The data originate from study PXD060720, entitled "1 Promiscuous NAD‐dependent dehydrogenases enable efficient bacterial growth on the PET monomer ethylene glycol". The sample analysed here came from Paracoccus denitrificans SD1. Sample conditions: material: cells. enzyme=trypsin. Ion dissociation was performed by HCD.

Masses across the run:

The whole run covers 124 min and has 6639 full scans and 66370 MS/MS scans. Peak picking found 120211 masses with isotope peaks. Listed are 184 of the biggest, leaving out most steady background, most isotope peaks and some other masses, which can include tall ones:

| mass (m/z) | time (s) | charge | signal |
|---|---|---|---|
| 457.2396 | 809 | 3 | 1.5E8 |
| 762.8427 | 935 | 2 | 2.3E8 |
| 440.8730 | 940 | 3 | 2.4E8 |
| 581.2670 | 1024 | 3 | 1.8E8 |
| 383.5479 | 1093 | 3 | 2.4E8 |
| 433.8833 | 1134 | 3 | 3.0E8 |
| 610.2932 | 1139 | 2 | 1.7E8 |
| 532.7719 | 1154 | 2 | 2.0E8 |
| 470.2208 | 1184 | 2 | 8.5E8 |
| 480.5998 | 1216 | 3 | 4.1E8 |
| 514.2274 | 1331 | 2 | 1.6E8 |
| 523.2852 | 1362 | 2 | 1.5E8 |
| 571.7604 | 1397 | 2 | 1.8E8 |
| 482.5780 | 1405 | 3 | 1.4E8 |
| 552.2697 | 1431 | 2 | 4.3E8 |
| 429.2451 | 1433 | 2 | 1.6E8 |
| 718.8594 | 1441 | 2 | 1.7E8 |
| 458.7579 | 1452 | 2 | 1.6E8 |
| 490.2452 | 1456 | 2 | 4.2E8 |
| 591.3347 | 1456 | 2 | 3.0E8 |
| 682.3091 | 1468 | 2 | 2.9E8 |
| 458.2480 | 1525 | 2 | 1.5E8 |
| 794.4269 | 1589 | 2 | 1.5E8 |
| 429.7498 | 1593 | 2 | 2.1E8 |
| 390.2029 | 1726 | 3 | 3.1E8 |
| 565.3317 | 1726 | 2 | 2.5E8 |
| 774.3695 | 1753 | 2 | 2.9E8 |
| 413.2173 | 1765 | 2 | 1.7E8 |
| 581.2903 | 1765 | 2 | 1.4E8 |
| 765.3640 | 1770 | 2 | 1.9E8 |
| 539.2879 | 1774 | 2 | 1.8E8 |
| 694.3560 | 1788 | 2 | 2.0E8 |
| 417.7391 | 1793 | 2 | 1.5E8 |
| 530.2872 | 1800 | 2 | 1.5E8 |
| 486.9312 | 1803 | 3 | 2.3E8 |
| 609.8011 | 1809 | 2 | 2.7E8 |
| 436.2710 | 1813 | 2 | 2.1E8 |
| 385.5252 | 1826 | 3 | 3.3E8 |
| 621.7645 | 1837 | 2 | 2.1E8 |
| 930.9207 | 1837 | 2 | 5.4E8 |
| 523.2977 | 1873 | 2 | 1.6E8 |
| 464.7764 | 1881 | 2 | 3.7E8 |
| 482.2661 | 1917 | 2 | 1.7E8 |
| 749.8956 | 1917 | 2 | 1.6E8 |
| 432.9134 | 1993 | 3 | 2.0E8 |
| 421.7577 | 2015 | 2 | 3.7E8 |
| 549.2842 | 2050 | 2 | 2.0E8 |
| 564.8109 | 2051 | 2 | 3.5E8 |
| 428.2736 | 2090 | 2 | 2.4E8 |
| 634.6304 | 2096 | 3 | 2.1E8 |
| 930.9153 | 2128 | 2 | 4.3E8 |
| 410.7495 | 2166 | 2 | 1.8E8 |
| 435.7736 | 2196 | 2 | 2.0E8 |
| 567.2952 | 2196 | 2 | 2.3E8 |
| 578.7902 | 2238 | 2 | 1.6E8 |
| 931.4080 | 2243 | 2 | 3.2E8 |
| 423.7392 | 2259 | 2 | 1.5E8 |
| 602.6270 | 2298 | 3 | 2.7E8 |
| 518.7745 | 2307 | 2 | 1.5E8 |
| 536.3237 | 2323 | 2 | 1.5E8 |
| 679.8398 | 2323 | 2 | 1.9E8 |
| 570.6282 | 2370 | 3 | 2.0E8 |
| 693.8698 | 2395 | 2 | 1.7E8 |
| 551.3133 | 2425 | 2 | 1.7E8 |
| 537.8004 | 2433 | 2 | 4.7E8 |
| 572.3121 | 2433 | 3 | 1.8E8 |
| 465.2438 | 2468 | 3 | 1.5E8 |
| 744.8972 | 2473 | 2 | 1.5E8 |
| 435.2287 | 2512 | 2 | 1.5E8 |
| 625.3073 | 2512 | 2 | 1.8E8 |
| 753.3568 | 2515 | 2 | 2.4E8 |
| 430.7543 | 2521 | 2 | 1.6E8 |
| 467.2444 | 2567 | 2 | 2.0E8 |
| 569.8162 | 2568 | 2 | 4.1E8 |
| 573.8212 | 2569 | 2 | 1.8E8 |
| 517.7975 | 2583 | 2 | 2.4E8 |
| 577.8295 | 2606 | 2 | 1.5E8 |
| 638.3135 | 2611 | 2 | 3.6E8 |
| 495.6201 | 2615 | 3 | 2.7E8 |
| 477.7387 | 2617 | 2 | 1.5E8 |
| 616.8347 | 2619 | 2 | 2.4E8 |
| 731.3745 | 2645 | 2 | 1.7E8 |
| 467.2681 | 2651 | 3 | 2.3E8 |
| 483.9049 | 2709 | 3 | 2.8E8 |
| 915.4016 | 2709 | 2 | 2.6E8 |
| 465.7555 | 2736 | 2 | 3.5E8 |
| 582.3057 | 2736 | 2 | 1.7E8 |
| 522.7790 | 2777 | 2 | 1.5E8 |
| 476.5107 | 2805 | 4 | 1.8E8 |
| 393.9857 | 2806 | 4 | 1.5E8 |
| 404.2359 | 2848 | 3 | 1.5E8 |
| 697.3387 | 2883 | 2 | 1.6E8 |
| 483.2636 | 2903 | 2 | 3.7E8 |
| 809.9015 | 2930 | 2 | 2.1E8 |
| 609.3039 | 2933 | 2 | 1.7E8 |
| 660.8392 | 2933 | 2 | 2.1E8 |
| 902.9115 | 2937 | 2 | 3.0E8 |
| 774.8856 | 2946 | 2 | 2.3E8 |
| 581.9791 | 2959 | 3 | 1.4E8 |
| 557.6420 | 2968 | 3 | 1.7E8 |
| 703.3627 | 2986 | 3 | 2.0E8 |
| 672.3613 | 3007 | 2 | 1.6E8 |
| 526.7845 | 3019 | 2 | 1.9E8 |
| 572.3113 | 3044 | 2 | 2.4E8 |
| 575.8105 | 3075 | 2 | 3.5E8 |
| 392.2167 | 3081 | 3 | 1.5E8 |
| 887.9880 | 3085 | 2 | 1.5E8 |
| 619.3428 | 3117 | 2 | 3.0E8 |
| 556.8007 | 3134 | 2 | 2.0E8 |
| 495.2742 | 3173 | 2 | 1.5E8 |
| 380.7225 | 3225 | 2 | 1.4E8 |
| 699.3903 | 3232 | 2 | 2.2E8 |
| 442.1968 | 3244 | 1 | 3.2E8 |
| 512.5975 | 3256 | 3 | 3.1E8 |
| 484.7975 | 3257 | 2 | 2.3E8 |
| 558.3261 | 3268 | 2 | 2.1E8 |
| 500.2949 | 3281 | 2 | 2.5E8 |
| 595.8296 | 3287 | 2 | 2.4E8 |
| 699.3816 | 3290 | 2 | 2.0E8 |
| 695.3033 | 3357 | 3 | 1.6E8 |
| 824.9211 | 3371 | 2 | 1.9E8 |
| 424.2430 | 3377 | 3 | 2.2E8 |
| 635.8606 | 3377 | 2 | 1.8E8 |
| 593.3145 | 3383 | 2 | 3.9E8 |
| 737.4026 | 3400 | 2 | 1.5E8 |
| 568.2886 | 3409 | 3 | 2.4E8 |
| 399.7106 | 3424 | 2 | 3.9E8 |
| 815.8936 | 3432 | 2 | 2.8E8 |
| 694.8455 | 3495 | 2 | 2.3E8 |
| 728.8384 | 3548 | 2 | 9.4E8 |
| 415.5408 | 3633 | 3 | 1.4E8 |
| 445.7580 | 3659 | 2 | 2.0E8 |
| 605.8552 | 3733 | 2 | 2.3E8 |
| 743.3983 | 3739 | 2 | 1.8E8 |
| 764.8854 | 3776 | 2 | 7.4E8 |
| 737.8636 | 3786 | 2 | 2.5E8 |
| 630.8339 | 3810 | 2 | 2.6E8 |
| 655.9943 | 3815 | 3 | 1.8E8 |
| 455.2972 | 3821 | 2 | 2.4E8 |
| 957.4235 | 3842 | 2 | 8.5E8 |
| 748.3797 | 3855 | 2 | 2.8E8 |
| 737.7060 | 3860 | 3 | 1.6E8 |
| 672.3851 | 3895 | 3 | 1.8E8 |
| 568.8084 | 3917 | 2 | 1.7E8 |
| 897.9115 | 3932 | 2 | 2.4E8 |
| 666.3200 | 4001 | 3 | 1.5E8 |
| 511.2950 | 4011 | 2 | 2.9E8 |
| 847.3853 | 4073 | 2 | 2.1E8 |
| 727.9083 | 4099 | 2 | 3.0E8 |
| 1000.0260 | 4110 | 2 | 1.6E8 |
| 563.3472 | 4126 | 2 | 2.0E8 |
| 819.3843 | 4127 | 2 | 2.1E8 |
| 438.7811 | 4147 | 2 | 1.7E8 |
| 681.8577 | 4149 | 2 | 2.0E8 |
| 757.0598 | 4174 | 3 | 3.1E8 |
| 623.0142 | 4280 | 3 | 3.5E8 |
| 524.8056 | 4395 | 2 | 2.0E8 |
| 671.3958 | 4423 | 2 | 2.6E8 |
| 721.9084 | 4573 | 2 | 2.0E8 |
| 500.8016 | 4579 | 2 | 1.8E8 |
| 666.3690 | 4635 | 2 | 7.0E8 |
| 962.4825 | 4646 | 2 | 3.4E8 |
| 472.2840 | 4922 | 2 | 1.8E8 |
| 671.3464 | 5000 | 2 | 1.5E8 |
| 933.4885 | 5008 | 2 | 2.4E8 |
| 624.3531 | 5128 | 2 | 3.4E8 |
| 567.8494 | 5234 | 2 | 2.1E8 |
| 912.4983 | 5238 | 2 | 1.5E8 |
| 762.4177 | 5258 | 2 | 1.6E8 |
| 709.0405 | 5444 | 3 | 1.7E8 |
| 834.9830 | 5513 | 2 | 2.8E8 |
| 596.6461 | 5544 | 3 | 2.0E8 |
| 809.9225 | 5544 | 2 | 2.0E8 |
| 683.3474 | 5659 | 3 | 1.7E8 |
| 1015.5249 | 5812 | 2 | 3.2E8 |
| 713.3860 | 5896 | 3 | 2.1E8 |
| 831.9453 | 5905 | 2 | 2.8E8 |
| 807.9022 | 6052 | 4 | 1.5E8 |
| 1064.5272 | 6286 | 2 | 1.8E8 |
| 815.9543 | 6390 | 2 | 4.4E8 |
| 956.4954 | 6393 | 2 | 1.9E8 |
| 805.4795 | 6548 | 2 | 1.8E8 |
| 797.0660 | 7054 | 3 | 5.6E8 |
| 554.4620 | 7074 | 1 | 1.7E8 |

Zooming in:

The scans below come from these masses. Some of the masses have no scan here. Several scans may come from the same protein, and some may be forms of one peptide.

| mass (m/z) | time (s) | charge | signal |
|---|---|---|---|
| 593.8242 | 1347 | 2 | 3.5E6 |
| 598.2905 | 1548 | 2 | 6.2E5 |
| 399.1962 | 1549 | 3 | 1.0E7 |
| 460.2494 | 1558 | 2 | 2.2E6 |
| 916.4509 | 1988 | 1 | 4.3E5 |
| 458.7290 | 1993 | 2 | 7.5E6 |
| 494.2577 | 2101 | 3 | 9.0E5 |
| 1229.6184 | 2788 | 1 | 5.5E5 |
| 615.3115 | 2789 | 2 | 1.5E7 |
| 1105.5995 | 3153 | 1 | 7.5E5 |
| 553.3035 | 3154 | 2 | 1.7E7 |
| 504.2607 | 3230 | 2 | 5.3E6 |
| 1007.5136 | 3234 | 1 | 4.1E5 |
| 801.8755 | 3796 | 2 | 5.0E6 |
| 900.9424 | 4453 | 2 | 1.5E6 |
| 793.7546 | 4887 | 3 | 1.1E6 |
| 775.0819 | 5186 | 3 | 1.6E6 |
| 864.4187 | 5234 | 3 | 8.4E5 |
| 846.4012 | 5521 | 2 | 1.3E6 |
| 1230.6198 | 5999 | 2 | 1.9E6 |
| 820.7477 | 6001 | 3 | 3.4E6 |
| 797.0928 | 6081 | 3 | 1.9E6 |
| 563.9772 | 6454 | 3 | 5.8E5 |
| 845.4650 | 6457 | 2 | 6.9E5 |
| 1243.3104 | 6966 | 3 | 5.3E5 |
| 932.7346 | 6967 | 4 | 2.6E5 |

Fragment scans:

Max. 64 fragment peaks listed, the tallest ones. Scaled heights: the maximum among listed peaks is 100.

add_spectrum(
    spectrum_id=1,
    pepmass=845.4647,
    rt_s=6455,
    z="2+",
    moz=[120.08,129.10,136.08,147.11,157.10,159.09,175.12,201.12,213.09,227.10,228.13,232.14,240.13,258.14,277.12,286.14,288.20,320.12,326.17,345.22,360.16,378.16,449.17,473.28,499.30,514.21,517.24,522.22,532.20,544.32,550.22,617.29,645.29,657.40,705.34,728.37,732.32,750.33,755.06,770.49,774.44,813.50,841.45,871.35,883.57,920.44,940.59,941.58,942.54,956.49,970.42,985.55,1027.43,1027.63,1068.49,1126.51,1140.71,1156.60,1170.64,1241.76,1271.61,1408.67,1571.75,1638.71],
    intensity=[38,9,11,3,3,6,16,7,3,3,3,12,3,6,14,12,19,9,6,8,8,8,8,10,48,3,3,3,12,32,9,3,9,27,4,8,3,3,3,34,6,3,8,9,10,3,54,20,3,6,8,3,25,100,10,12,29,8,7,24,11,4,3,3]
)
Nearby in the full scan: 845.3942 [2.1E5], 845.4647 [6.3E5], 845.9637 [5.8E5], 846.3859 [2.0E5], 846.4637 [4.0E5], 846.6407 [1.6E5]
Candidate: GDFETISGLLIAQLGR
ID confidence: 0.99
From: HlyC/CorC family transporter (Pden_3115, A1B6Q2)
Assigned peaks:
y10: 1027.63
y9: 940.59
imm. F: 120.08
y7: 770.49
y5: 544.32
y11: 1140.71
y6: 657.40
y12: 1241.76
y1: 175.12
int(FE): 277.12
b5-H2O: 532.20
y2: 232.14
y4: 473.28
y8: 883.57
b3: 320.12
b5: 550.22
b6-H2O: 645.29
int(FET-H2O): 360.16
int(FET): 378.16
y3: 345.22
b4: 449.17
int(IS): 201.12
int(ISG): 258.14
b7-H2O: 732.32
int(ISG-H2O): 240.13
a5: 522.22
b9: 920.44
b7: 750.33

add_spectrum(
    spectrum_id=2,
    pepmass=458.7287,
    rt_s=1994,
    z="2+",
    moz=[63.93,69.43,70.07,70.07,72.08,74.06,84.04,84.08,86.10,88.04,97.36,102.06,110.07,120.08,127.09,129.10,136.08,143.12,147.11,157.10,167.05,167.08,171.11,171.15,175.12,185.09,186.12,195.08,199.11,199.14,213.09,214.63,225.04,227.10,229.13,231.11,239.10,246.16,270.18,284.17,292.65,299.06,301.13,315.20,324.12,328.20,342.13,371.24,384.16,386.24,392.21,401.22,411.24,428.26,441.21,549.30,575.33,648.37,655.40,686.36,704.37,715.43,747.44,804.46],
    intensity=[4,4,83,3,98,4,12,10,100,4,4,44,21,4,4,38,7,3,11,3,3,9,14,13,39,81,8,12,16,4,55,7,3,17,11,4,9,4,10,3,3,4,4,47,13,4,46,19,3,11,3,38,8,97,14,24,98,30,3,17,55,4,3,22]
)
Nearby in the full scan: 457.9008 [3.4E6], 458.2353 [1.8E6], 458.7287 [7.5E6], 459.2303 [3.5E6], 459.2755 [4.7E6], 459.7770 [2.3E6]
Candidate: DPEFGPVR
ID confidence: 0.99
From: Antifreeze protein, type I (Pden_2948, A1B688)
Assigned peaks:
y5: 575.33
imm. V: 72.08
y4: 428.26
imm. P: 70.07
a2: 185.09
b2: 213.09
y6: 704.37
b3: 342.13
imm. E: 102.06
y1: 175.12
y7²⁺: 401.22
y3: 371.24
int(PE): 227.10
y6-H2O: 686.36
int(PE-CO): 199.11
b3-H2O: 324.12
imm. E-H2O: 84.04
b2-H2O: 195.08
y4-NH3: 411.24
y4²⁺: 214.63
a1: 88.04
imm. F: 120.08
y7-H2O²⁺: 392.21
Further peaks fit a co-eluting peptide: LGVVYAPAK [z=2] - y1 147.11, b2 171.11, b3 270.18, y3 315.20, y4 386.24, y5 549.30, y6 648.37, y7 747.44, y8 804.46

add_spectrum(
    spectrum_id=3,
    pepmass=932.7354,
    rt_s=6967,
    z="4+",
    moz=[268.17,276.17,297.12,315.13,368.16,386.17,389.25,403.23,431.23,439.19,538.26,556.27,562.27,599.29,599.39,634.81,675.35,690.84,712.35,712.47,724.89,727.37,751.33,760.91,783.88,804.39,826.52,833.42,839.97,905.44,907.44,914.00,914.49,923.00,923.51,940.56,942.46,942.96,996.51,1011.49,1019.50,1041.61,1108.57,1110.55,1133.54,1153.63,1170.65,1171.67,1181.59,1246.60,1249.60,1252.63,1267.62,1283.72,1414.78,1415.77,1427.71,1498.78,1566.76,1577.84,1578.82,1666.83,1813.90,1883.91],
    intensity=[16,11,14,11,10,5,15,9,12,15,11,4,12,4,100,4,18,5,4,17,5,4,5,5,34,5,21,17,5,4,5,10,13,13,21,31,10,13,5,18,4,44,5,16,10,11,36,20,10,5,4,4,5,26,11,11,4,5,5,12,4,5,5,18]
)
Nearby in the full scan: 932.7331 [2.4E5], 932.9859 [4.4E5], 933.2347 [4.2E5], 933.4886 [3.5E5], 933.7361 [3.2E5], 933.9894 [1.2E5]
Candidate: EGQAAVFIHEGQLADVFAPGLYMLETNNLPILTR
ID confidence: 0.99
From: Antifreeze protein, type I (Pden_2948, A1B688)
Assigned peaks:
y5: 599.39
y9: 1041.61
y10: 1170.65
b15²⁺: 783.88
y8: 940.56
y11: 1283.72
y7: 826.52
y16²⁺ iso1: 923.51
int(PGLYML): 675.35
b18: 1883.91
b16²⁺: 833.42
y6: 712.47
int(PGL): 268.17
b5-H2O: 439.19
y3: 389.25
b3-H2O: 297.12
y16-NH3²⁺: 914.49
y16²⁺: 923.00
b18²⁺ iso1: 942.96
int(PGLY): 431.23
int(PGLYM): 562.27
y13: 1577.84
y10-NH3: 1153.63
b6-H2O: 538.26
y2: 276.17
b3: 315.13
y12: 1414.78
b4-H2O: 368.16
b18²⁺: 942.46
y16-H2O²⁺: 914.00
b4: 386.17
b13²⁺: 690.84
b12: 1267.62
b15: 1566.76
b12-H2O: 1249.60
b20²⁺: 1019.50
b6: 556.27

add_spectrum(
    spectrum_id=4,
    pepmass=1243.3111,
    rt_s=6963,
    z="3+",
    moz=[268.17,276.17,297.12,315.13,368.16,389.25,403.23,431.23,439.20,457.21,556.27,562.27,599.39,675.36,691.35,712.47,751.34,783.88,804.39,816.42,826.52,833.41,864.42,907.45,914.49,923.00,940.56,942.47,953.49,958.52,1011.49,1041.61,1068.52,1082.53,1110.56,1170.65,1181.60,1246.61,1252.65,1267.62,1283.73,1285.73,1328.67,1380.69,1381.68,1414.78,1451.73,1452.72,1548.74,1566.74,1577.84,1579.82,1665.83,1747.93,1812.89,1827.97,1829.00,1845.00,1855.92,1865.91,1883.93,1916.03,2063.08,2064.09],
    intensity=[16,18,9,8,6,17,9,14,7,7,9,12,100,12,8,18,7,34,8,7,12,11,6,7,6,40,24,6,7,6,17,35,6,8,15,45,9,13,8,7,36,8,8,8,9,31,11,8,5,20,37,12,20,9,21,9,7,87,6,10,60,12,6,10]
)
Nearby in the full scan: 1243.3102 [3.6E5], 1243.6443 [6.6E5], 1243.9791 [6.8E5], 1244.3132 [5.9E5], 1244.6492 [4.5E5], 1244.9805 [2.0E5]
The same neutral mass as scan 3, at another charge and at about the same time. Recurring here: scan 3's y7, y8, y9, y10, y11, y12, y13 and y16²⁺.
Candidate: EGQAAVFIHEGQLADVFAPGLYMLETNNLPILTR
ID confidence: 0.99
From: Antifreeze protein, type I (Pden_2948, A1B688)
Assigned peaks:
y5: 599.39
y16: 1845.00
b18: 1883.93
y10: 1170.65
y16²⁺: 923.00
y13: 1577.84
y11: 1283.73
y9: 1041.61
b15²⁺: 783.88
y12: 1414.78
y8: 940.56
b17: 1812.89
b15: 1566.74
b16: 1665.83
y6: 712.47
y2: 276.17
y3: 389.25
int(PGL): 268.17
int(PGLY): 431.23
int(PGLYM): 562.27
y17: 1916.03
int(PGLYML): 675.36
y7: 826.52
b14: 1451.73
b16²⁺: 833.41
b18-H2O: 1865.91
y18 iso1: 2064.09
y16-NH3: 1827.97
b6: 556.27
b3-H2O: 297.12
y15: 1747.93
b13: 1380.69
b10: 1082.53
b3: 315.13
b5-H2O: 439.20
b12: 1267.62
b9: 953.49
b5: 457.21
b8: 816.42
b4-H2O: 368.16
y16-NH3²⁺: 914.49
y17²⁺: 958.52
b18²⁺: 942.47
y18: 2063.08
b15-H2O: 1548.74

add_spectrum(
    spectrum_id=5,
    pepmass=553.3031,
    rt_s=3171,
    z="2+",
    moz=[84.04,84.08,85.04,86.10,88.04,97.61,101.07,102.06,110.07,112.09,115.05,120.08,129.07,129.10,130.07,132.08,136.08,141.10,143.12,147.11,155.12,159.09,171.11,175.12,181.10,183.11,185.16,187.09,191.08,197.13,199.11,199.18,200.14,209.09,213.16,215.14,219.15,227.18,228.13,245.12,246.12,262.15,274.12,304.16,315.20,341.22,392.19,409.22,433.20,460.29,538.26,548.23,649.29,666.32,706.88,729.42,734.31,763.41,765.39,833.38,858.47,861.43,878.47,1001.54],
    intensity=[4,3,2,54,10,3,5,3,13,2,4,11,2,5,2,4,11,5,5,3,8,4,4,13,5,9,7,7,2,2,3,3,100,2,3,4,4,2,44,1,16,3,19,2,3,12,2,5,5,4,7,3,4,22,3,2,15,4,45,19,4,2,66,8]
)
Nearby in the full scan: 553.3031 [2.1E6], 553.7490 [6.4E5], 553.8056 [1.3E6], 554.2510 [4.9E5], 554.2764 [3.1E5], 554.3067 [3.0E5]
Candidate: NIIVQEFSR
ID confidence: 0.99
From: Antifreeze protein, type I (Pden_2948, A1B688)
Assigned peaks:
a2: 200.14
y7: 878.47
imm. L/I: 86.10
y6: 765.39
b2: 228.13
y5: 666.32
y1: 175.12
b3: 341.22
imm. F: 120.08
int(IV-CO): 185.16
y4: 538.26
imm. Q: 101.07
y3: 409.22
imm. E-H2O: 84.04
y5-NH3: 649.29
int(II-CO): 199.18
imm. E: 102.06
int(IV): 213.16
y2: 262.15
imm. R-NH3: 112.09
y3-NH3: 392.19
int(II): 227.18
y2-NH3: 245.12

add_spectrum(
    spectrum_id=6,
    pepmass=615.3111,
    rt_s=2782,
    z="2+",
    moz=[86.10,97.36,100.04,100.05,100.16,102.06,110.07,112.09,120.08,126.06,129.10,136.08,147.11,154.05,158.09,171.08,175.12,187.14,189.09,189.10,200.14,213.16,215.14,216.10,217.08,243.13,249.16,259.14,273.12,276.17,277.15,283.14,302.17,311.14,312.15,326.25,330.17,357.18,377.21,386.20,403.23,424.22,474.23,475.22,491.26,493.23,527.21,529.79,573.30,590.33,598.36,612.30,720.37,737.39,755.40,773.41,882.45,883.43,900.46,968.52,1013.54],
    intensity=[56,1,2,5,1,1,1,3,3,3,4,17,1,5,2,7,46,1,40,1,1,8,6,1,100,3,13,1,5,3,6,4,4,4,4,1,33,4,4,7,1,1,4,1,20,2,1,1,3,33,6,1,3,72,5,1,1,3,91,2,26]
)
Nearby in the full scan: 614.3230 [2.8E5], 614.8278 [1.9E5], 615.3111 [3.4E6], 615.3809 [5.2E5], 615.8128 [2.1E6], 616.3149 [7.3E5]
Candidate: SEIYFVNTTR
ID confidence: 0.99
From: Antifreeze protein, type I (Pden_2948, A1B688)
Assigned peaks:
b2: 217.08
y7: 900.46
y6: 737.39
imm. L/I: 86.10
y1: 175.12
a2: 189.09
y5: 590.33
b3: 330.17
y8: 1013.54
y4: 491.26
imm. Y: 136.08
int(IY-CO): 249.16
int(EI-CO): 215.14
int(IY): 277.15
int(YF-CO): 283.14
y4-NH3: 474.23
int(YF): 311.14
y3: 377.21
a3: 302.17
b3-H2O: 312.15
imm. F: 120.08
y7-NH3: 883.43
y5-NH3: 573.30
int(EI): 243.13
y2: 276.17
y6-NH3: 720.37
imm. R-NH3: 112.09
y1-NH3: 158.09
b4: 493.23
int(IYF): 424.22
y2-NH3: 259.14
imm. E: 102.06
int(NT): 216.10
y7-H2O: 882.45

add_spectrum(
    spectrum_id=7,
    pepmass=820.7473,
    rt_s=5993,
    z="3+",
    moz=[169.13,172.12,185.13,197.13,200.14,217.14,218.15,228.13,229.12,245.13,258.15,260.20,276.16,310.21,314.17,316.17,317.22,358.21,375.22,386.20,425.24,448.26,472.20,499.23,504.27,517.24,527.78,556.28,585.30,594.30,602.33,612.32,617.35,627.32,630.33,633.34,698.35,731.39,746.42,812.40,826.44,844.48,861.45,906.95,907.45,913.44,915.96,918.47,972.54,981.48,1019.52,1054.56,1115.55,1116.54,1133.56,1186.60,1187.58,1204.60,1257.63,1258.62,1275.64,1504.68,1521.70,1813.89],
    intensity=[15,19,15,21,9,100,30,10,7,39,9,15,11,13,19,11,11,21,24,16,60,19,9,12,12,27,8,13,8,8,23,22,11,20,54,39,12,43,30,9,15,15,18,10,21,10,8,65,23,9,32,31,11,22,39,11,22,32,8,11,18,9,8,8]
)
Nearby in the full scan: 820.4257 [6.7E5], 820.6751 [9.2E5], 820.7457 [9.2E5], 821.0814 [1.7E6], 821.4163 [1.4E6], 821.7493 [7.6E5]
Candidate: MIAGSGIPVLDMAANTGDLGQMVAK
ID confidence: 0.99
From: Antifreeze protein, type I (Pden_2948, A1B688)
Assigned peaks:
a2: 217.14
y9: 918.47
int(PVLD): 425.24
b7: 630.33
y6: 633.34
y11: 1133.56
b2: 245.13
y12: 1204.60
y10: 1019.52
b11: 1054.56
y2: 218.15
y7: 746.42
b6: 517.24
a7: 602.33
y12-NH3: 1187.58
b7-H2O: 612.32
y11-NH3: 1116.54
int(PV): 197.13
y18-NH3²⁺: 907.45
int(PVLDMA): 627.32
y4: 448.26
y13: 1275.64
y8: 861.45
int(IA): 185.13
b9: 826.44
int(PV-CO): 169.13
int(PVLDM): 556.28
int(IPV): 310.21
b6-H2O: 499.23
y12-H2O: 1186.60
y13-NH3: 1258.62
y3: 317.22
b3: 316.17
y11-H2O: 1115.55
y18-H2O²⁺: 906.95
y15-NH3: 1504.68
int(SGI): 258.15
y2-H2O: 200.14
y13-H2O: 1257.63
y15: 1521.70
y18²⁺: 915.96
y18-NH3: 1813.89
int(LD): 229.12

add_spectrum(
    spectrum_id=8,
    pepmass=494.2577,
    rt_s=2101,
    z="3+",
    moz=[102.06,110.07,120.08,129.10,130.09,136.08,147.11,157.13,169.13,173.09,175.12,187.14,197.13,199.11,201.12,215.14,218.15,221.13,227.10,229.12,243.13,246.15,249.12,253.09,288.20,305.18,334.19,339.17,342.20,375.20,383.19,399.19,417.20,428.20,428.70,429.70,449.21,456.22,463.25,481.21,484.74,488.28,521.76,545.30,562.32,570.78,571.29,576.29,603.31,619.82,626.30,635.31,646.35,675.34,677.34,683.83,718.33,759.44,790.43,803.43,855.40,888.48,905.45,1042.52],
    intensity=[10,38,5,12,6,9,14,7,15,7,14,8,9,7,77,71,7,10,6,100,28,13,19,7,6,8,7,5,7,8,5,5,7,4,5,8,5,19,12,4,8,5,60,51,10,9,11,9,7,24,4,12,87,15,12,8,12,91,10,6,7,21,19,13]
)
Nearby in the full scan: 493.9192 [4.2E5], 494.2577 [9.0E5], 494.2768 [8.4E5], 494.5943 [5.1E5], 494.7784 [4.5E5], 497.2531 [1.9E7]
Candidate: IEPVHDLDVSASAK
ID confidence: 0.99
From: HlyC/CorC family transporter (Pden_3115, A1B6Q2)
Assigned peaks:
int(DL): 229.12
y2-NH3: 201.12
a2: 215.14
y10²⁺: 521.76
imm. H: 110.07
b2: 243.13
y12²⁺: 619.82
y9: 905.45
int(PV-CO): 169.13
y13-H2O²⁺: 675.34
y1: 147.11
y10: 1042.52
y5: 463.25
y1-H2O: 129.10
y11²⁺: 571.29
y8: 790.43
y6: 562.32
imm. E: 102.06
int(PV): 197.13
y3: 305.18
y2: 218.15
int(HD): 253.09
int(EP-CO): 199.11
int(PVH): 334.19
y1-NH3: 130.09
int(EP): 227.10
int(PVHD): 449.21
int(HDLD): 481.21

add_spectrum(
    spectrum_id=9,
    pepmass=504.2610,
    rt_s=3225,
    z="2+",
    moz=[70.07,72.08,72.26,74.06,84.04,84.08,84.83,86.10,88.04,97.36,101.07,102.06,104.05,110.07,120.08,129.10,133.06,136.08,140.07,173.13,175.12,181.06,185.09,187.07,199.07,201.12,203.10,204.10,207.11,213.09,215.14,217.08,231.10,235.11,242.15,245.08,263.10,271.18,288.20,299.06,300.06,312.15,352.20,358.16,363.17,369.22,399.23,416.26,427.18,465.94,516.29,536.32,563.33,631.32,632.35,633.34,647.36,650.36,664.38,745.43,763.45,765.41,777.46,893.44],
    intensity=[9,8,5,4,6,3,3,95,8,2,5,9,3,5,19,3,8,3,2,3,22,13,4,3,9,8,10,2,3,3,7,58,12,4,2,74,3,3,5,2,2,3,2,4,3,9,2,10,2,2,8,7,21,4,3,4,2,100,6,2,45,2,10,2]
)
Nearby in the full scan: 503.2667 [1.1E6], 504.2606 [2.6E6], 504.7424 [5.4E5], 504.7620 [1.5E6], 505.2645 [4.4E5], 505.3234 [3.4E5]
Candidate: DEISFQLR
ID confidence: 0.99
From: Antifreeze protein, type I (Pden_2948, A1B688)
Assigned peaks:
y5: 650.36
imm. L/I: 86.10
b2: 245.08
a2: 217.08
y6: 763.45
y1: 175.12
y4: 563.33
imm. F: 120.08
y3: 416.26
imm. E: 102.06
a1: 88.04
int(IS): 201.12
imm. E-H2O: 84.04
imm. Q: 101.07
y2: 288.20
int(SF): 235.11
b3: 358.16
int(SF-CO): 207.11
int(SFQ): 363.17
y5-H2O: 632.35
y2-NH3: 271.18
int(IS-CO): 173.13
y6-H2O: 745.43
int(QL): 242.15
y3-NH3: 399.23
b4-H2O: 427.18

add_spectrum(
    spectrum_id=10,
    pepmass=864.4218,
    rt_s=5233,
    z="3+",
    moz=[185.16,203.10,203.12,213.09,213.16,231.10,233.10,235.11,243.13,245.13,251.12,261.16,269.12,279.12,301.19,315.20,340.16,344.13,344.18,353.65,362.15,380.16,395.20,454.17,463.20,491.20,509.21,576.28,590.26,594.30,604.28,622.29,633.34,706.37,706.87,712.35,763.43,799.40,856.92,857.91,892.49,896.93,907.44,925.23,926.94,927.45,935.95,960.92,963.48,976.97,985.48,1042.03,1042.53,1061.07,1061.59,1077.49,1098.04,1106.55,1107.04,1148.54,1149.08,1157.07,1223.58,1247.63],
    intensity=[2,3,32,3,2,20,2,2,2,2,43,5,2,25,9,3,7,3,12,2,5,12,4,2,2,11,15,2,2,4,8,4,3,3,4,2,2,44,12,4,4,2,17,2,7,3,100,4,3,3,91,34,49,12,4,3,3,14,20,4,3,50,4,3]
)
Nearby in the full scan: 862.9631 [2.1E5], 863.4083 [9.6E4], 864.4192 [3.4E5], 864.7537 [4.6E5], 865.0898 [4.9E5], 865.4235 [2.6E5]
Candidate: FMTEIVGTDGEFTRDEISFQLR
ID confidence: 0.99
From: Antifreeze protein, type I (Pden_2948, A1B688)
Assigned peaks:
y16²⁺: 935.95
y17²⁺: 985.48
y20²⁺: 1157.07
y18²⁺ iso1: 1042.53
y13²⁺: 799.40
a2: 251.12
y18²⁺: 1042.03
b2: 279.12
y19²⁺ iso1: 1107.04
int(TE): 231.10
y15²⁺: 907.44
b4: 509.21
y19²⁺: 1106.55
int(TEI): 344.18
y14²⁺: 856.92
b3: 380.16
b4-H2O: 491.20
b5-H2O: 604.28
y16-H2O²⁺: 926.94
a5: 594.30
b5: 622.29
y7: 892.49
int(TE-CO): 203.10
y19-NH3²⁺: 1098.04
int(TE-H2O): 213.09
y10-NH3: 1247.63
y17-NH3²⁺: 976.97
y11²⁺: 706.37
int(MT): 233.10
int(EI): 243.13
int(SF): 235.11
int(IV): 213.16
int(IV-CO): 185.16

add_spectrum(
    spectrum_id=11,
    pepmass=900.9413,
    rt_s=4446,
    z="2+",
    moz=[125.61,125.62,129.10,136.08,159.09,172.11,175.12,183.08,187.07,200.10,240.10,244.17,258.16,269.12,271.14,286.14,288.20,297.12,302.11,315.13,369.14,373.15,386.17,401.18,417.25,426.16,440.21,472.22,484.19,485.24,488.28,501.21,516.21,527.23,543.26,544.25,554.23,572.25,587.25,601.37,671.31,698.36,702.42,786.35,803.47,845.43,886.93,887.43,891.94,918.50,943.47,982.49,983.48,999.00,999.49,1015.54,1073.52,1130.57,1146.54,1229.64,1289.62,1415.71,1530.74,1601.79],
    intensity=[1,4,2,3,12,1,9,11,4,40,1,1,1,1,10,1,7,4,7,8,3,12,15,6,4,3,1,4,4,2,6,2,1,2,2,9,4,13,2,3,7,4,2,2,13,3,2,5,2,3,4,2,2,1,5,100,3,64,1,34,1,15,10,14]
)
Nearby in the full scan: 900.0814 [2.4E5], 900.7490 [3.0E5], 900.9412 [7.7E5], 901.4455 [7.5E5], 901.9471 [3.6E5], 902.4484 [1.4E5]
Candidate: AQADWVDPDTTIAELR
ID confidence: 0.99
From: HlyC/CorC family transporter (Pden_3115, A1B6Q2)
Assigned peaks:
y9: 1015.54
y10: 1130.57
b2: 200.10
y11: 1229.64
b4: 386.17
y12: 1415.71
y14: 1601.79
b5: 572.25
y7: 803.47
int(ADW): 373.15
imm. W: 159.09
b2-NH3: 183.08
y13: 1530.74
b3: 271.14
a5: 544.25
y1: 175.12
int(QAD): 315.13
b6: 671.31
int(DW): 302.11
y2: 288.20
int(DWV): 401.18
y4: 488.28
int(AD): 187.07
y3: 417.25
int(ADWV): 472.22
y8: 918.50
y5: 601.37
b4-NH3: 369.14
int(QADW): 501.21
y6: 702.42
b7: 786.35
parent-H2O²⁺: 891.94
a2: 172.11
int(DWVD): 516.21

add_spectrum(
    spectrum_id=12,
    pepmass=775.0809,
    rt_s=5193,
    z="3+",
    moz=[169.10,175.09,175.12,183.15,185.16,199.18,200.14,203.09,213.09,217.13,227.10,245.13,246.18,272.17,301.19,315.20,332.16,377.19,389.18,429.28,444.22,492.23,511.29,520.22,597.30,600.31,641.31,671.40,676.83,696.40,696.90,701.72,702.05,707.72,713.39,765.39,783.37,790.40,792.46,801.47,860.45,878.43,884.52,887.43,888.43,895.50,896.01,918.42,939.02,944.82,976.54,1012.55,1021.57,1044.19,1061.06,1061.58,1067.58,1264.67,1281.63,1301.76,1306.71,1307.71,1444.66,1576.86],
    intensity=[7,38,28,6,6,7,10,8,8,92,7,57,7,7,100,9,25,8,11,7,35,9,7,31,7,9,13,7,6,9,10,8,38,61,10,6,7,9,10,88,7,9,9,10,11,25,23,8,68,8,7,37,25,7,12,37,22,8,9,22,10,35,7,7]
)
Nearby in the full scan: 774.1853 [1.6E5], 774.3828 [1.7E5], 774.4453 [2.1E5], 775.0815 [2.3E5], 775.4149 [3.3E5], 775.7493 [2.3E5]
Candidate: not identified

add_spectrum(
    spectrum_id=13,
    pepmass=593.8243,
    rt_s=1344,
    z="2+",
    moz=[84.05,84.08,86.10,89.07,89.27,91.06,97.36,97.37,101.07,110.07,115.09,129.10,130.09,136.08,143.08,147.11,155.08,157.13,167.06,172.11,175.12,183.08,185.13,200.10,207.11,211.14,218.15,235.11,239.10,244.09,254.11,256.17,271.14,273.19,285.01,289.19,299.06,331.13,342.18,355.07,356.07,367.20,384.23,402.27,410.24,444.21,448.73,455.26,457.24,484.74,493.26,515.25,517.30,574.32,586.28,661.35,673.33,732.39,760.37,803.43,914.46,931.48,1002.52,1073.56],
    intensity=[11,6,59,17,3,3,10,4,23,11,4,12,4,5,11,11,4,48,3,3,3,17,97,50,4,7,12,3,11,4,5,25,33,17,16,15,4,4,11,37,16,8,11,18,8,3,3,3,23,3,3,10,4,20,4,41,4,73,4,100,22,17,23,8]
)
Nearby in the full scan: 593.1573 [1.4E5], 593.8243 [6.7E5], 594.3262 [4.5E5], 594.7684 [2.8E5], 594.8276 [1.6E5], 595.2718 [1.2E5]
Candidate: LAAQAASGDLAAK
ID confidence: 0.99
From: HlyC/CorC family transporter (Pden_3115, A1B6Q2)
Assigned peaks:
y9: 803.43
b2: 185.13
y8: 732.39
imm. L/I: 86.10
int(AQ): 200.10
a2: 157.13
y7: 661.35
int(AAQ): 271.14
b3: 256.17
y11: 1002.52
y10-H2O²⁺: 457.24
imm. Q: 101.07
y10-NH3: 914.46
y6: 574.32
y4: 402.27
y10: 931.48
y3: 289.19
y2: 218.15
y1-H2O: 129.10
y1: 147.11
int(AA): 143.08
imm. Q-NH3: 84.05
int(AAQA): 342.18
b4: 384.23
y12: 1073.56
b4-NH3: 367.20
imm. K-NH3: 84.08
y5: 517.30
y1-NH3: 130.09
int(AA-CO): 115.09
int(ASGD): 331.13
int(AQ-CO): 172.11
b5: 455.26
y11-NH3²⁺: 493.26

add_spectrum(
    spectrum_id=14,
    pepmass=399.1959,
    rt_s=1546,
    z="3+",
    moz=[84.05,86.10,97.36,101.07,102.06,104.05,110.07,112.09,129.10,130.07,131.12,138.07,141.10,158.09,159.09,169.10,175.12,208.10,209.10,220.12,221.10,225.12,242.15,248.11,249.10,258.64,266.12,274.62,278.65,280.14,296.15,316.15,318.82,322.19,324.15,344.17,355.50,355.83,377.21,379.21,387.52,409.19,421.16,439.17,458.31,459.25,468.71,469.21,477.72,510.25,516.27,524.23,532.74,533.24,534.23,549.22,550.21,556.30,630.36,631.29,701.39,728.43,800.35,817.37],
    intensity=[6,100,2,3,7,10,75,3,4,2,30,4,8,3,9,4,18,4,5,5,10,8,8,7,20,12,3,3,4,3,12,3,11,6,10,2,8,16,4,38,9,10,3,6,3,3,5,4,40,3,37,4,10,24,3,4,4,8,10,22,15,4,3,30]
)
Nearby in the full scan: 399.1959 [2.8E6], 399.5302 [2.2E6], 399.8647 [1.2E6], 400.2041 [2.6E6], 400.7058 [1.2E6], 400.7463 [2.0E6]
Candidate: LQHWDHGFR
ID confidence: 0.99
From: Antifreeze protein, type I (Pden_2948, A1B688)
Assigned peaks:
imm. L/I: 86.10
imm. H: 110.07
y7²⁺: 477.72
b3: 379.21
y4: 516.27
b6: 817.37
y8-NH3²⁺: 533.24
y5: 631.29
y1: 175.12
y4²⁺: 258.64
int(HW-CO): 296.15
y7³⁺: 318.82
b6²⁺: 409.19
int(HW): 324.15
y8-H2O²⁺: 532.74
imm. W: 159.09
b2-NH3: 225.12
b2: 242.15
int(HWD): 439.17
y2: 322.19
imm. Q-NH3: 84.05
y7-H2O²⁺: 468.71
y7-NH3²⁺: 469.21
y5²⁺: 316.15
y1-NH3: 158.09
imm. R-NH3: 112.09
int(QH): 266.12
imm. Q: 101.07
b6-NH3: 800.35

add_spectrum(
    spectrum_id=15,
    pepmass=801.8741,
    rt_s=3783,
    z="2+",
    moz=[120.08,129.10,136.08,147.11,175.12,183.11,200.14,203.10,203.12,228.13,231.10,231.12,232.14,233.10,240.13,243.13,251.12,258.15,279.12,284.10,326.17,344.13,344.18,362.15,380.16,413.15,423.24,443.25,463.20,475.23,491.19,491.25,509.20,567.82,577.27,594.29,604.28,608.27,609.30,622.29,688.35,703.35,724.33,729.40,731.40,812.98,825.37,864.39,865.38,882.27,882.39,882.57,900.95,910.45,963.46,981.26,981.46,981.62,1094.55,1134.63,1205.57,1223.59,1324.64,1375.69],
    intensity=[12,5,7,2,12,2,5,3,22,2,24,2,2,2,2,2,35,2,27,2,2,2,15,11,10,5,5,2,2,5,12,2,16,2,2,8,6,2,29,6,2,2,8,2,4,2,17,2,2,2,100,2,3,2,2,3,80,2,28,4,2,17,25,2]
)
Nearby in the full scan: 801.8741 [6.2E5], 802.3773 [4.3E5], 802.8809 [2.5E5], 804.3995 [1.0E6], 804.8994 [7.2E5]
Relative to scan 10, this peptide measures about 988.51 Da lighter. The peaks in common include that scan's b2, b3, b4 and b5.
Candidate: FMTEIVGTDGEFTR
ID confidence: 0.99
From: Antifreeze protein, type I (Pden_2948, A1B688)
Assigned peaks:
y8: 882.39
y9: 981.46
a2: 251.12
y5: 609.30
y10: 1094.55
b2: 279.12
y12: 1324.64
int(TE): 231.10
y7: 825.37
y11: 1223.59
b4: 509.20
int(TEI): 344.18
y1: 175.12
imm. F: 120.08
b4-H2O: 491.19
b3-H2O: 362.15
b3: 380.16
y6: 724.33
a5: 594.29
b5: 622.29
b5-H2O: 604.28
y3: 423.24
int(TE-CO): 203.10
y9-H2O: 963.46
y8-H2O: 864.39
int(TEIV): 443.25
int(VGT): 258.15
int(VGT-H2O): 240.13
b6-H2O: 703.35
int(TEI-H2O): 326.17
y11-H2O: 1205.57
int(EI): 243.13
int(MT): 233.10

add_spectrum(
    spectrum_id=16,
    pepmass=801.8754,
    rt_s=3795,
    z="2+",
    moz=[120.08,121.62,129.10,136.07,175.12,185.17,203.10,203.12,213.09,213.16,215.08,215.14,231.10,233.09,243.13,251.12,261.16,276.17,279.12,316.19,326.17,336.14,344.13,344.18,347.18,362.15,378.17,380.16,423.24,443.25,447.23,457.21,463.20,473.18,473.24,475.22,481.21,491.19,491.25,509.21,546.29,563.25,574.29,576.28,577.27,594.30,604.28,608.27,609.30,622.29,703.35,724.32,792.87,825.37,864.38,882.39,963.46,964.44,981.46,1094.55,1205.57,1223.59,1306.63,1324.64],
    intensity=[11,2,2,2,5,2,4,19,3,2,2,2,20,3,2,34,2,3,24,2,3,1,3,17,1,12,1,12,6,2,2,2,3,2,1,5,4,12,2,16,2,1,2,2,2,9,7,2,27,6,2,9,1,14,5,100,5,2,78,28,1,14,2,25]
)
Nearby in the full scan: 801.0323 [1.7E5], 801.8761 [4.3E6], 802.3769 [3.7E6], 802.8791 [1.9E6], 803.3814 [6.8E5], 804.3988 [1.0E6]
The same precursor as scan 15 and at about the same time. The peaks in common include that scan's y5, y6, y7, y8, y9, y10, y11 and y12.
Candidate: FMTEIVGTDGEFTR
ID confidence: 0.99
From: Antifreeze protein, type I (Pden_2948, A1B688)
Assigned peaks:
y8: 882.39
y9: 981.46
a2: 251.12
y10: 1094.55
y5: 609.30
y12: 1324.64
b2: 279.12
int(TE): 231.10
int(TEI): 344.18
b4: 509.21
y7: 825.37
y11: 1223.59
b4-H2O: 491.19
b3-H2O: 362.15
b3: 380.16
imm. F: 120.08
y6: 724.32
a5: 594.30
b5-H2O: 604.28
b5: 622.29
y3: 423.24
y1: 175.12
y8-H2O: 864.38
int(MTEI): 475.22
y9-H2O: 963.46
int(TE-CO): 203.10
a4: 481.21
int(MT): 233.09
int(TE-H2O): 213.09
y2: 276.17
int(TEI-H2O): 326.17
int(TEIV): 443.25
b6-H2O: 703.35
int(IV-CO): 185.17
int(EI): 243.13
int(IV): 213.16
int(EI-CO): 215.14
y9-NH3: 964.44
y12-H2O: 1306.63
int(MT-H2O): 215.08
parent-H2O²⁺: 792.87
int(EFT): 378.17
y11-H2O: 1205.57

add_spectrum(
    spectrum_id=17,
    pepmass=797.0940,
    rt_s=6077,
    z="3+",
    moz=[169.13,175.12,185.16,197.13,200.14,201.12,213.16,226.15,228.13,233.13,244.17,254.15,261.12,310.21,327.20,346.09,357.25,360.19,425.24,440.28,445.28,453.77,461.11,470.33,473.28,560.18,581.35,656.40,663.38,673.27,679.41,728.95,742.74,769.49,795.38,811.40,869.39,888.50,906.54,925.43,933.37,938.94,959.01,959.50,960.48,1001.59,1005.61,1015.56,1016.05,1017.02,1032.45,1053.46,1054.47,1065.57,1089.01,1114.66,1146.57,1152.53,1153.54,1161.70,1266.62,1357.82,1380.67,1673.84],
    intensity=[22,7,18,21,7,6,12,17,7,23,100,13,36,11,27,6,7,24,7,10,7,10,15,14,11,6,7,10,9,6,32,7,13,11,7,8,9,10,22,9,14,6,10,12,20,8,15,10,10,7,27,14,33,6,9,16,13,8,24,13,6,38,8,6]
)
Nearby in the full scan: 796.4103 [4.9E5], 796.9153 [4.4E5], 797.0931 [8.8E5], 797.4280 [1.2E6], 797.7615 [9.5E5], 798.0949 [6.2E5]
Candidate: YPVIDDDDVPVGVVHLADILPK
ID confidence: 0.99
From: HlyC/CorC family transporter (Pden_3115, A1B6Q2)
Assigned peaks:
y2: 244.17
y13: 1357.82
b2: 261.12
y13²⁺: 679.41
b9: 1032.45
b3: 360.19
a2: 233.13
y8: 906.54
int(PV-CO): 169.13
int(PV): 197.13
b18²⁺: 960.48
int(VI-CO): 185.16
y2-H2O: 226.15
y9: 1005.61
int(DDDD): 461.11
b8: 933.37
y4: 470.33
int(PVG): 254.15
y11: 1161.70
y21³⁺: 742.74
y18²⁺ iso1: 959.50
int(VI): 213.16
y7: 769.49
b4: 473.28
int(PVI): 310.21
y6: 656.40
y8²⁺: 453.77
y18²⁺: 959.01
b19²⁺: 1017.02
y3: 357.25
y14²⁺: 728.95
y11²⁺: 581.35
int(PVID): 425.24
a4: 445.28
int(DDD): 346.09

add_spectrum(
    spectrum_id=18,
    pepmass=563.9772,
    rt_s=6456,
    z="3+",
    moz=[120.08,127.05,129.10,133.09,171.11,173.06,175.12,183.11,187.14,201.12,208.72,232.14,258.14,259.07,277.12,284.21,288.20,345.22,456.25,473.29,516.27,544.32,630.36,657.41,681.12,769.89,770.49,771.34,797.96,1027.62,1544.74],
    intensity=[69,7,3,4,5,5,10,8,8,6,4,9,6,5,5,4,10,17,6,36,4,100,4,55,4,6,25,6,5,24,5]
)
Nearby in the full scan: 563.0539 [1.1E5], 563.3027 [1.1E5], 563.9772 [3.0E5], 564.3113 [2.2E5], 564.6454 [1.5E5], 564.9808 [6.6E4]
Same neutral mass as scan 1, at another charge and at about the same time. Recurring here: that scan's y1, y2, y3, y4, y5, y6, y7 and y10.
Candidate: GDFETISGLLIAQLGR
ID confidence: 0.99
From: HlyC/CorC family transporter (Pden_3115, A1B6Q2)
Assigned peaks:
y5: 544.32
imm. F: 120.08
y6: 657.41
y4: 473.29
y7: 770.49
y10: 1027.62
y3: 345.22
y1: 175.12
y2: 232.14
int(IS-H2O): 183.11
int(IS): 201.12
int(ISG): 258.14
y4-NH3: 456.25
b2: 173.06
int(GL): 171.11
int(FE): 277.12

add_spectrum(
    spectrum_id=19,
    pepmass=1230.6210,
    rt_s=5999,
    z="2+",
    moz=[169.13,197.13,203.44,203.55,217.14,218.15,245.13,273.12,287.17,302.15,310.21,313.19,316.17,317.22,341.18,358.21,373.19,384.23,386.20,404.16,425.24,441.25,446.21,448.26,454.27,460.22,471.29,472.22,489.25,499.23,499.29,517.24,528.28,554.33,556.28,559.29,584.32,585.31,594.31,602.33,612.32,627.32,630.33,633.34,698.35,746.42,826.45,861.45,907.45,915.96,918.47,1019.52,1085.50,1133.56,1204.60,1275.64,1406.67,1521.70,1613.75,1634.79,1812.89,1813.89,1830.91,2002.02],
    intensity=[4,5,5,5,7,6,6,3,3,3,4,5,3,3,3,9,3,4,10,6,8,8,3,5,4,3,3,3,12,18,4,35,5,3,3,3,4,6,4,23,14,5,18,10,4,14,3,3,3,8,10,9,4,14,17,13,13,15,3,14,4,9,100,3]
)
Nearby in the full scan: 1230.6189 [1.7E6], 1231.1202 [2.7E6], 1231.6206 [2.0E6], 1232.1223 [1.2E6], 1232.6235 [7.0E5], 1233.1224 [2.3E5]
Same neutral mass as scan 7, in a different charge state and at about the same time. Shared peaks include that scan's y8, y9, y10, y11, y12, y13, y15 and y18²⁺.
Candidate: MIAGSGIPVLDMAANTGDLGQMVAK
ID confidence: 0.99
From: Antifreeze protein, type I (Pden_2948, A1B688)
Assigned peaks:
y18: 1830.91
b6: 517.24
a7: 602.33
b7: 630.33
b6-H2O: 499.23
y12: 1204.60
y15: 1521.70
b7-H2O: 612.32
y11: 1133.56
y7: 746.42
y16: 1634.79
y14: 1406.67
y13: 1275.64
a6: 489.25
y6: 633.34
y9: 918.47
y18-NH3: 1813.89
y10: 1019.52
int(PVLD): 425.24
y18²⁺: 915.96
a2: 217.14
y2: 218.15
b2: 245.13
int(PVLDMA): 627.32
y4: 448.26
int(PV): 197.13
y18-H2O: 1812.89
int(IPV): 310.21
int(PV-CO): 169.13
b3: 316.17
int(PVLDM): 556.28
int(NTG): 273.12
y18-NH3²⁺: 907.45
y3: 317.22
b9: 826.45
y8: 861.45
b5: 460.22
b4: 373.19
y5-NH3: 559.29
int(MVA): 302.15

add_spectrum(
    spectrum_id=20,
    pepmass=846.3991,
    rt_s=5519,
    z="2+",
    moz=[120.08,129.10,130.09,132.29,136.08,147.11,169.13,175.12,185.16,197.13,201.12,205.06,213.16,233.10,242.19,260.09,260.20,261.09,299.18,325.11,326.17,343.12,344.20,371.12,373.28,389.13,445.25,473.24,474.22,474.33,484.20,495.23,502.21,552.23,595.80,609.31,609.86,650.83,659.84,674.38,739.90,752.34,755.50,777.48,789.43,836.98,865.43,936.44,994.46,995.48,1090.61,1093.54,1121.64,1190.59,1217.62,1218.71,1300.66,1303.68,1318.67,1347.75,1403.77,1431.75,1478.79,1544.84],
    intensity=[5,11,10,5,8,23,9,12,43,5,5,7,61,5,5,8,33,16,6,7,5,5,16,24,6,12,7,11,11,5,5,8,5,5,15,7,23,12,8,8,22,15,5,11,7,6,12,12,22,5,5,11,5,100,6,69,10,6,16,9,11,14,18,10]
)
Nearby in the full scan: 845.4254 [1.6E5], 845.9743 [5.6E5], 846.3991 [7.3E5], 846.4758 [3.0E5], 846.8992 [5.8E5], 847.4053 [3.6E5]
Candidate: ESGDLPVELSLMMDR
ID confidence: 0.99
From: HlyC/CorC family transporter (Pden_3115, A1B6Q2)
Assigned peaks:
y10: 1190.59
b4-H2O: 371.12
y8: 994.46
y6: 752.34
y10²⁺: 595.80
b4: 389.13
y7: 865.43
y1: 175.12
a5: 474.22
y9: 1093.54
int(SGD): 260.09
int(LSLM): 445.25
y11: 1303.68
int(DLP): 326.17
y4: 552.23
b5: 502.21
b5-H2O: 484.20

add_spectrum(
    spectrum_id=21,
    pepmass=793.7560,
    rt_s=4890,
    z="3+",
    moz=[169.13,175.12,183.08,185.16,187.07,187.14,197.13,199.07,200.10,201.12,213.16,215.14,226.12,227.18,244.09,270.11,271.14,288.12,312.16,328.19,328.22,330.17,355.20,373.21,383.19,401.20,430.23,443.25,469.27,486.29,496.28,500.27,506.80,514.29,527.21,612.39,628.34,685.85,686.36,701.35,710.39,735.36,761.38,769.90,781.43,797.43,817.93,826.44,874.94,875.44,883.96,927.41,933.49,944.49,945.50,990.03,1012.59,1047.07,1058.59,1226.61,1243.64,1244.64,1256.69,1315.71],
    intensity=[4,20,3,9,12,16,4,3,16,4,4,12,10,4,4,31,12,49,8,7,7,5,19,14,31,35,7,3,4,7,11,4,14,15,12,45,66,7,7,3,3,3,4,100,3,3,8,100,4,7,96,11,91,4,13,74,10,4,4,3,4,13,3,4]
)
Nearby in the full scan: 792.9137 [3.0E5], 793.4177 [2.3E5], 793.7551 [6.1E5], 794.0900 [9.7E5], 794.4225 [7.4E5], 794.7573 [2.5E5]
Candidate: ADTILVDLPADGADVVSDAPLRR
ID confidence: 0.99
From: HlyC/CorC family transporter (Pden_3115, A1B6Q2)
Assigned peaks:
y15²⁺: 769.90
y16²⁺: 826.44
y17²⁺: 883.96
y18²⁺: 933.49
y19²⁺: 990.03
y12²⁺: 628.34
b3: 288.12
y5: 612.39
b4: 401.20
b3-H2O: 270.11
b4-H2O: 383.19
y1: 175.12
int(TI-CO): 187.14
b5: 514.29
a4: 373.21
y9²⁺: 506.80
int(TI): 215.14
int(PADGAD): 527.21
b2: 187.07
b5-H2O: 496.28
y9: 1012.59
int(LV-CO): 185.16
y16-NH3²⁺: 817.93
int(DTI-H2O): 312.16
y13²⁺ iso1: 686.36
y17-NH3²⁺: 875.44
int(LVD): 328.19
y13²⁺: 685.85
a5: 486.29
int(TIL): 328.22
int(DTI): 330.17
int(TI-H2O): 197.13
int(ADG): 244.09
int(IL): 227.18
y15-NH3²⁺: 761.38
int(LV): 213.16
y17-H2O²⁺: 874.94
y6-NH3: 710.39
y7-NH3: 797.43
int(DTIL): 443.25

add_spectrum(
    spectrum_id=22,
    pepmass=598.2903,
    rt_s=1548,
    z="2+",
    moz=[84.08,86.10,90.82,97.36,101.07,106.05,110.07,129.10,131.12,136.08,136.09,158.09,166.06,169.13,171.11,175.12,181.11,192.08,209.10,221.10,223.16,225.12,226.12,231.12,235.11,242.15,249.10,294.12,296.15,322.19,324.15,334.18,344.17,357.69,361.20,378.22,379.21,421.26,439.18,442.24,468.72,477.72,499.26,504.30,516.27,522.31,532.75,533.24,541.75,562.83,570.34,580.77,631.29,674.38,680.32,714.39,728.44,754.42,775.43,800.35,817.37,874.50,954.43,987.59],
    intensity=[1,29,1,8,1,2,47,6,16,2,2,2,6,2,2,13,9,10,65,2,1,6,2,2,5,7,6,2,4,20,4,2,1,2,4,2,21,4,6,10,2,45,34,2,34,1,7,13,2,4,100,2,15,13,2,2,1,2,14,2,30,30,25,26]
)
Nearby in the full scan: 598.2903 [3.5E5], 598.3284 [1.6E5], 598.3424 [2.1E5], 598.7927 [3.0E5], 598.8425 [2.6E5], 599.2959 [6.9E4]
Same neutral mass as scan 14, at another charge and at about the same time. The peaks in common include that scan's b2, b3, b6, y1, y2, y4, y5 and y7²⁺.
Candidate: LQHWDHGFR
ID confidence: 0.99
From: Antifreeze protein, type I (Pden_2948, A1B688)
Assigned peaks:
imm. H: 110.07
y7²⁺: 477.72
y4: 516.27
b6: 817.37
imm. L/I: 86.10
y7: 954.43
b3: 379.21
y2: 322.19
y5: 631.29
y1: 175.12
y8-NH3²⁺: 533.24
b2: 242.15
y8-H2O²⁺: 532.75
b2-NH3: 225.12
int(HW-CO): 296.15
int(HW): 324.15
b3-H2O: 361.20
b6-NH3: 800.35
b5: 680.32
y1-NH3: 158.09
y8²⁺: 541.75
imm. Q: 101.07
Further peaks fit a co-eluting peptide: AHIVTPSITTR [z=2] - b2 209.10, b4 421.26, y6 674.38, y7 775.43, y8 874.50, y9 987.59

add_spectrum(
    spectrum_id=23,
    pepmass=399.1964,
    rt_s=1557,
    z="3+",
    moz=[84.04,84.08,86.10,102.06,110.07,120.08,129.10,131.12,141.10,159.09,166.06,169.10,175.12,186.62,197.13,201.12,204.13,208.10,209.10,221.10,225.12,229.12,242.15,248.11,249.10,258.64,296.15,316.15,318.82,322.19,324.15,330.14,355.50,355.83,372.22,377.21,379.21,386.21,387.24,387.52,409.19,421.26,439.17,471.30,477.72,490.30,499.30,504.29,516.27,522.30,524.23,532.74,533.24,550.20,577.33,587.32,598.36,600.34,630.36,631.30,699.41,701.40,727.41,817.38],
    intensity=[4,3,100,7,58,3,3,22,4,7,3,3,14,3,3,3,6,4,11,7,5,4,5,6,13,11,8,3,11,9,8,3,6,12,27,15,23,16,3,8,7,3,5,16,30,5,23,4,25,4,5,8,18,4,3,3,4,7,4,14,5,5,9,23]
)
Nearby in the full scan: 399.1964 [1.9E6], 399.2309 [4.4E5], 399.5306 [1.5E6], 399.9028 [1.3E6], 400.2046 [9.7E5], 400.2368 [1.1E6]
The same neutral mass as scan 22, at another charge and at about the same time. The peaks in common include scan 22's b2, b3, b6, y1, y2, y4, y5 and y7²⁺.
Candidate: LQHWDHGFR
ID confidence: 0.99
From: Antifreeze protein, type I (Pden_2948, A1B688)
Assigned peaks:
imm. L/I: 86.10
imm. H: 110.07
y7²⁺: 477.72
y4: 516.27
b3: 379.21
b6: 817.38
y8-NH3²⁺: 533.24
y5: 631.30
y1: 175.12
y7³⁺: 318.82
y4²⁺: 258.64
y2: 322.19
y8-H2O²⁺: 532.74
int(HW-CO): 296.15
int(HW): 324.15
imm. W: 159.09
b6²⁺: 409.19
b2-NH3: 225.12
b2: 242.15
int(HWD): 439.17
imm. Q-NH3: 84.04
y5²⁺: 316.15
imm. F: 120.08
Further peaks fit a co-eluting peptide: RTGAIVEVPAGK [z=3] - y2 204.13, y4 372.22, b4 386.21, b5 499.30, b6 598.36, y6 600.34, y7 699.41, b7 727.41

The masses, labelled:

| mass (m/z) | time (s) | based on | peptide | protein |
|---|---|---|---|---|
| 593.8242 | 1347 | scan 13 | LAAQAASGDLAAK | HlyC/CorC family transporter (A1B6Q2) |
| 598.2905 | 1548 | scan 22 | LQHWDHGFR | Antifreeze protein, type I (A1B688) |
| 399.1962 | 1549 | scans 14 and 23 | LQHWDHGFR | Antifreeze protein, type I (A1B688) |
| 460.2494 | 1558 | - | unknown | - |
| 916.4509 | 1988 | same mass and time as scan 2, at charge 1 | DPEFGPVR | Antifreeze protein, type I (A1B688) |
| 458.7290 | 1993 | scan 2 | DPEFGPVR | Antifreeze protein, type I (A1B688) |
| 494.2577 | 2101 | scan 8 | IEPVHDLDVSASAK | HlyC/CorC family transporter (A1B6Q2) |
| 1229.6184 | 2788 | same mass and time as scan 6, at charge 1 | SEIYFVNTTR | Antifreeze protein, type I (A1B688) |
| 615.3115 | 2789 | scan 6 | SEIYFVNTTR | Antifreeze protein, type I (A1B688) |
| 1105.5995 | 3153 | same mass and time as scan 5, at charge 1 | NIIVQEFSR | Antifreeze protein, type I (A1B688) |
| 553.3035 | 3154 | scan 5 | NIIVQEFSR | Antifreeze protein, type I (A1B688) |
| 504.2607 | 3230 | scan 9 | DEISFQLR | Antifreeze protein, type I (A1B688) |
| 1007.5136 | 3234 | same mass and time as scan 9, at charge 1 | DEISFQLR | Antifreeze protein, type I (A1B688) |
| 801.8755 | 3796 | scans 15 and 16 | FMTEIVGTDGEFTR | Antifreeze protein, type I (A1B688) |
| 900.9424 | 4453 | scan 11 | AQADWVDPDTTIAELR | HlyC/CorC family transporter (A1B6Q2) |
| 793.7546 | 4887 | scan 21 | ADTILVDLPADGADVVSDAPLRR | HlyC/CorC family transporter (A1B6Q2) |
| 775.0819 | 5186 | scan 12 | unknown | - |
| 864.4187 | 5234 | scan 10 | FMTEIVGTDGEFTRDEISFQLR | Antifreeze protein, type I (A1B688) |
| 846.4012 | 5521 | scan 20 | ESGDLPVELSLMMDR | HlyC/CorC family transporter (A1B6Q2) |
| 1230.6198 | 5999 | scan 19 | MIAGSGIPVLDMAANTGDLGQMVAK | Antifreeze protein, type I (A1B688) |
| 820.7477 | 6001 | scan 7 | MIAGSGIPVLDMAANTGDLGQMVAK | Antifreeze protein, type I (A1B688) |
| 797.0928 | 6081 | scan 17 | YPVIDDDDVPVGVVHLADILPK | HlyC/CorC family transporter (A1B6Q2) |
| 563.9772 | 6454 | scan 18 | GDFETISGLLIAQLGR | HlyC/CorC family transporter (A1B6Q2) |
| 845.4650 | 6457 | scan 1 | GDFETISGLLIAQLGR | HlyC/CorC family transporter (A1B6Q2) |
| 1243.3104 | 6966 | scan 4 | EGQAAVFIHEGQLADVFAPGLYMLETNNLPILTR | Antifreeze protein, type I (A1B688) |
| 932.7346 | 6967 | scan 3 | EGQAAVFIHEGQLADVFAPGLYMLETNNLPILTR | Antifreeze protein, type I (A1B688) |

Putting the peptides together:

- Scans 1, 8, 11, 13, 17, 18, 20 and 21: 7 peptides of HlyC/CorC family transporter (Pden_3115, A1B6Q2). These scans cover residues 40-52, 175-188, 199-213, 230-245, 255-276, 385-400 and 405-427 of its 456 residues.
- Scans 2, 3, 4, 5, 6, 7, 9, 10, 14, 15, 16, 19, 22 and 23: 9 peptides of Antifreeze protein, type I (Pden_2948, A1B688). These scans cover residues 46-88, 93-102, 118-125 and 142-197 of its 376 residues.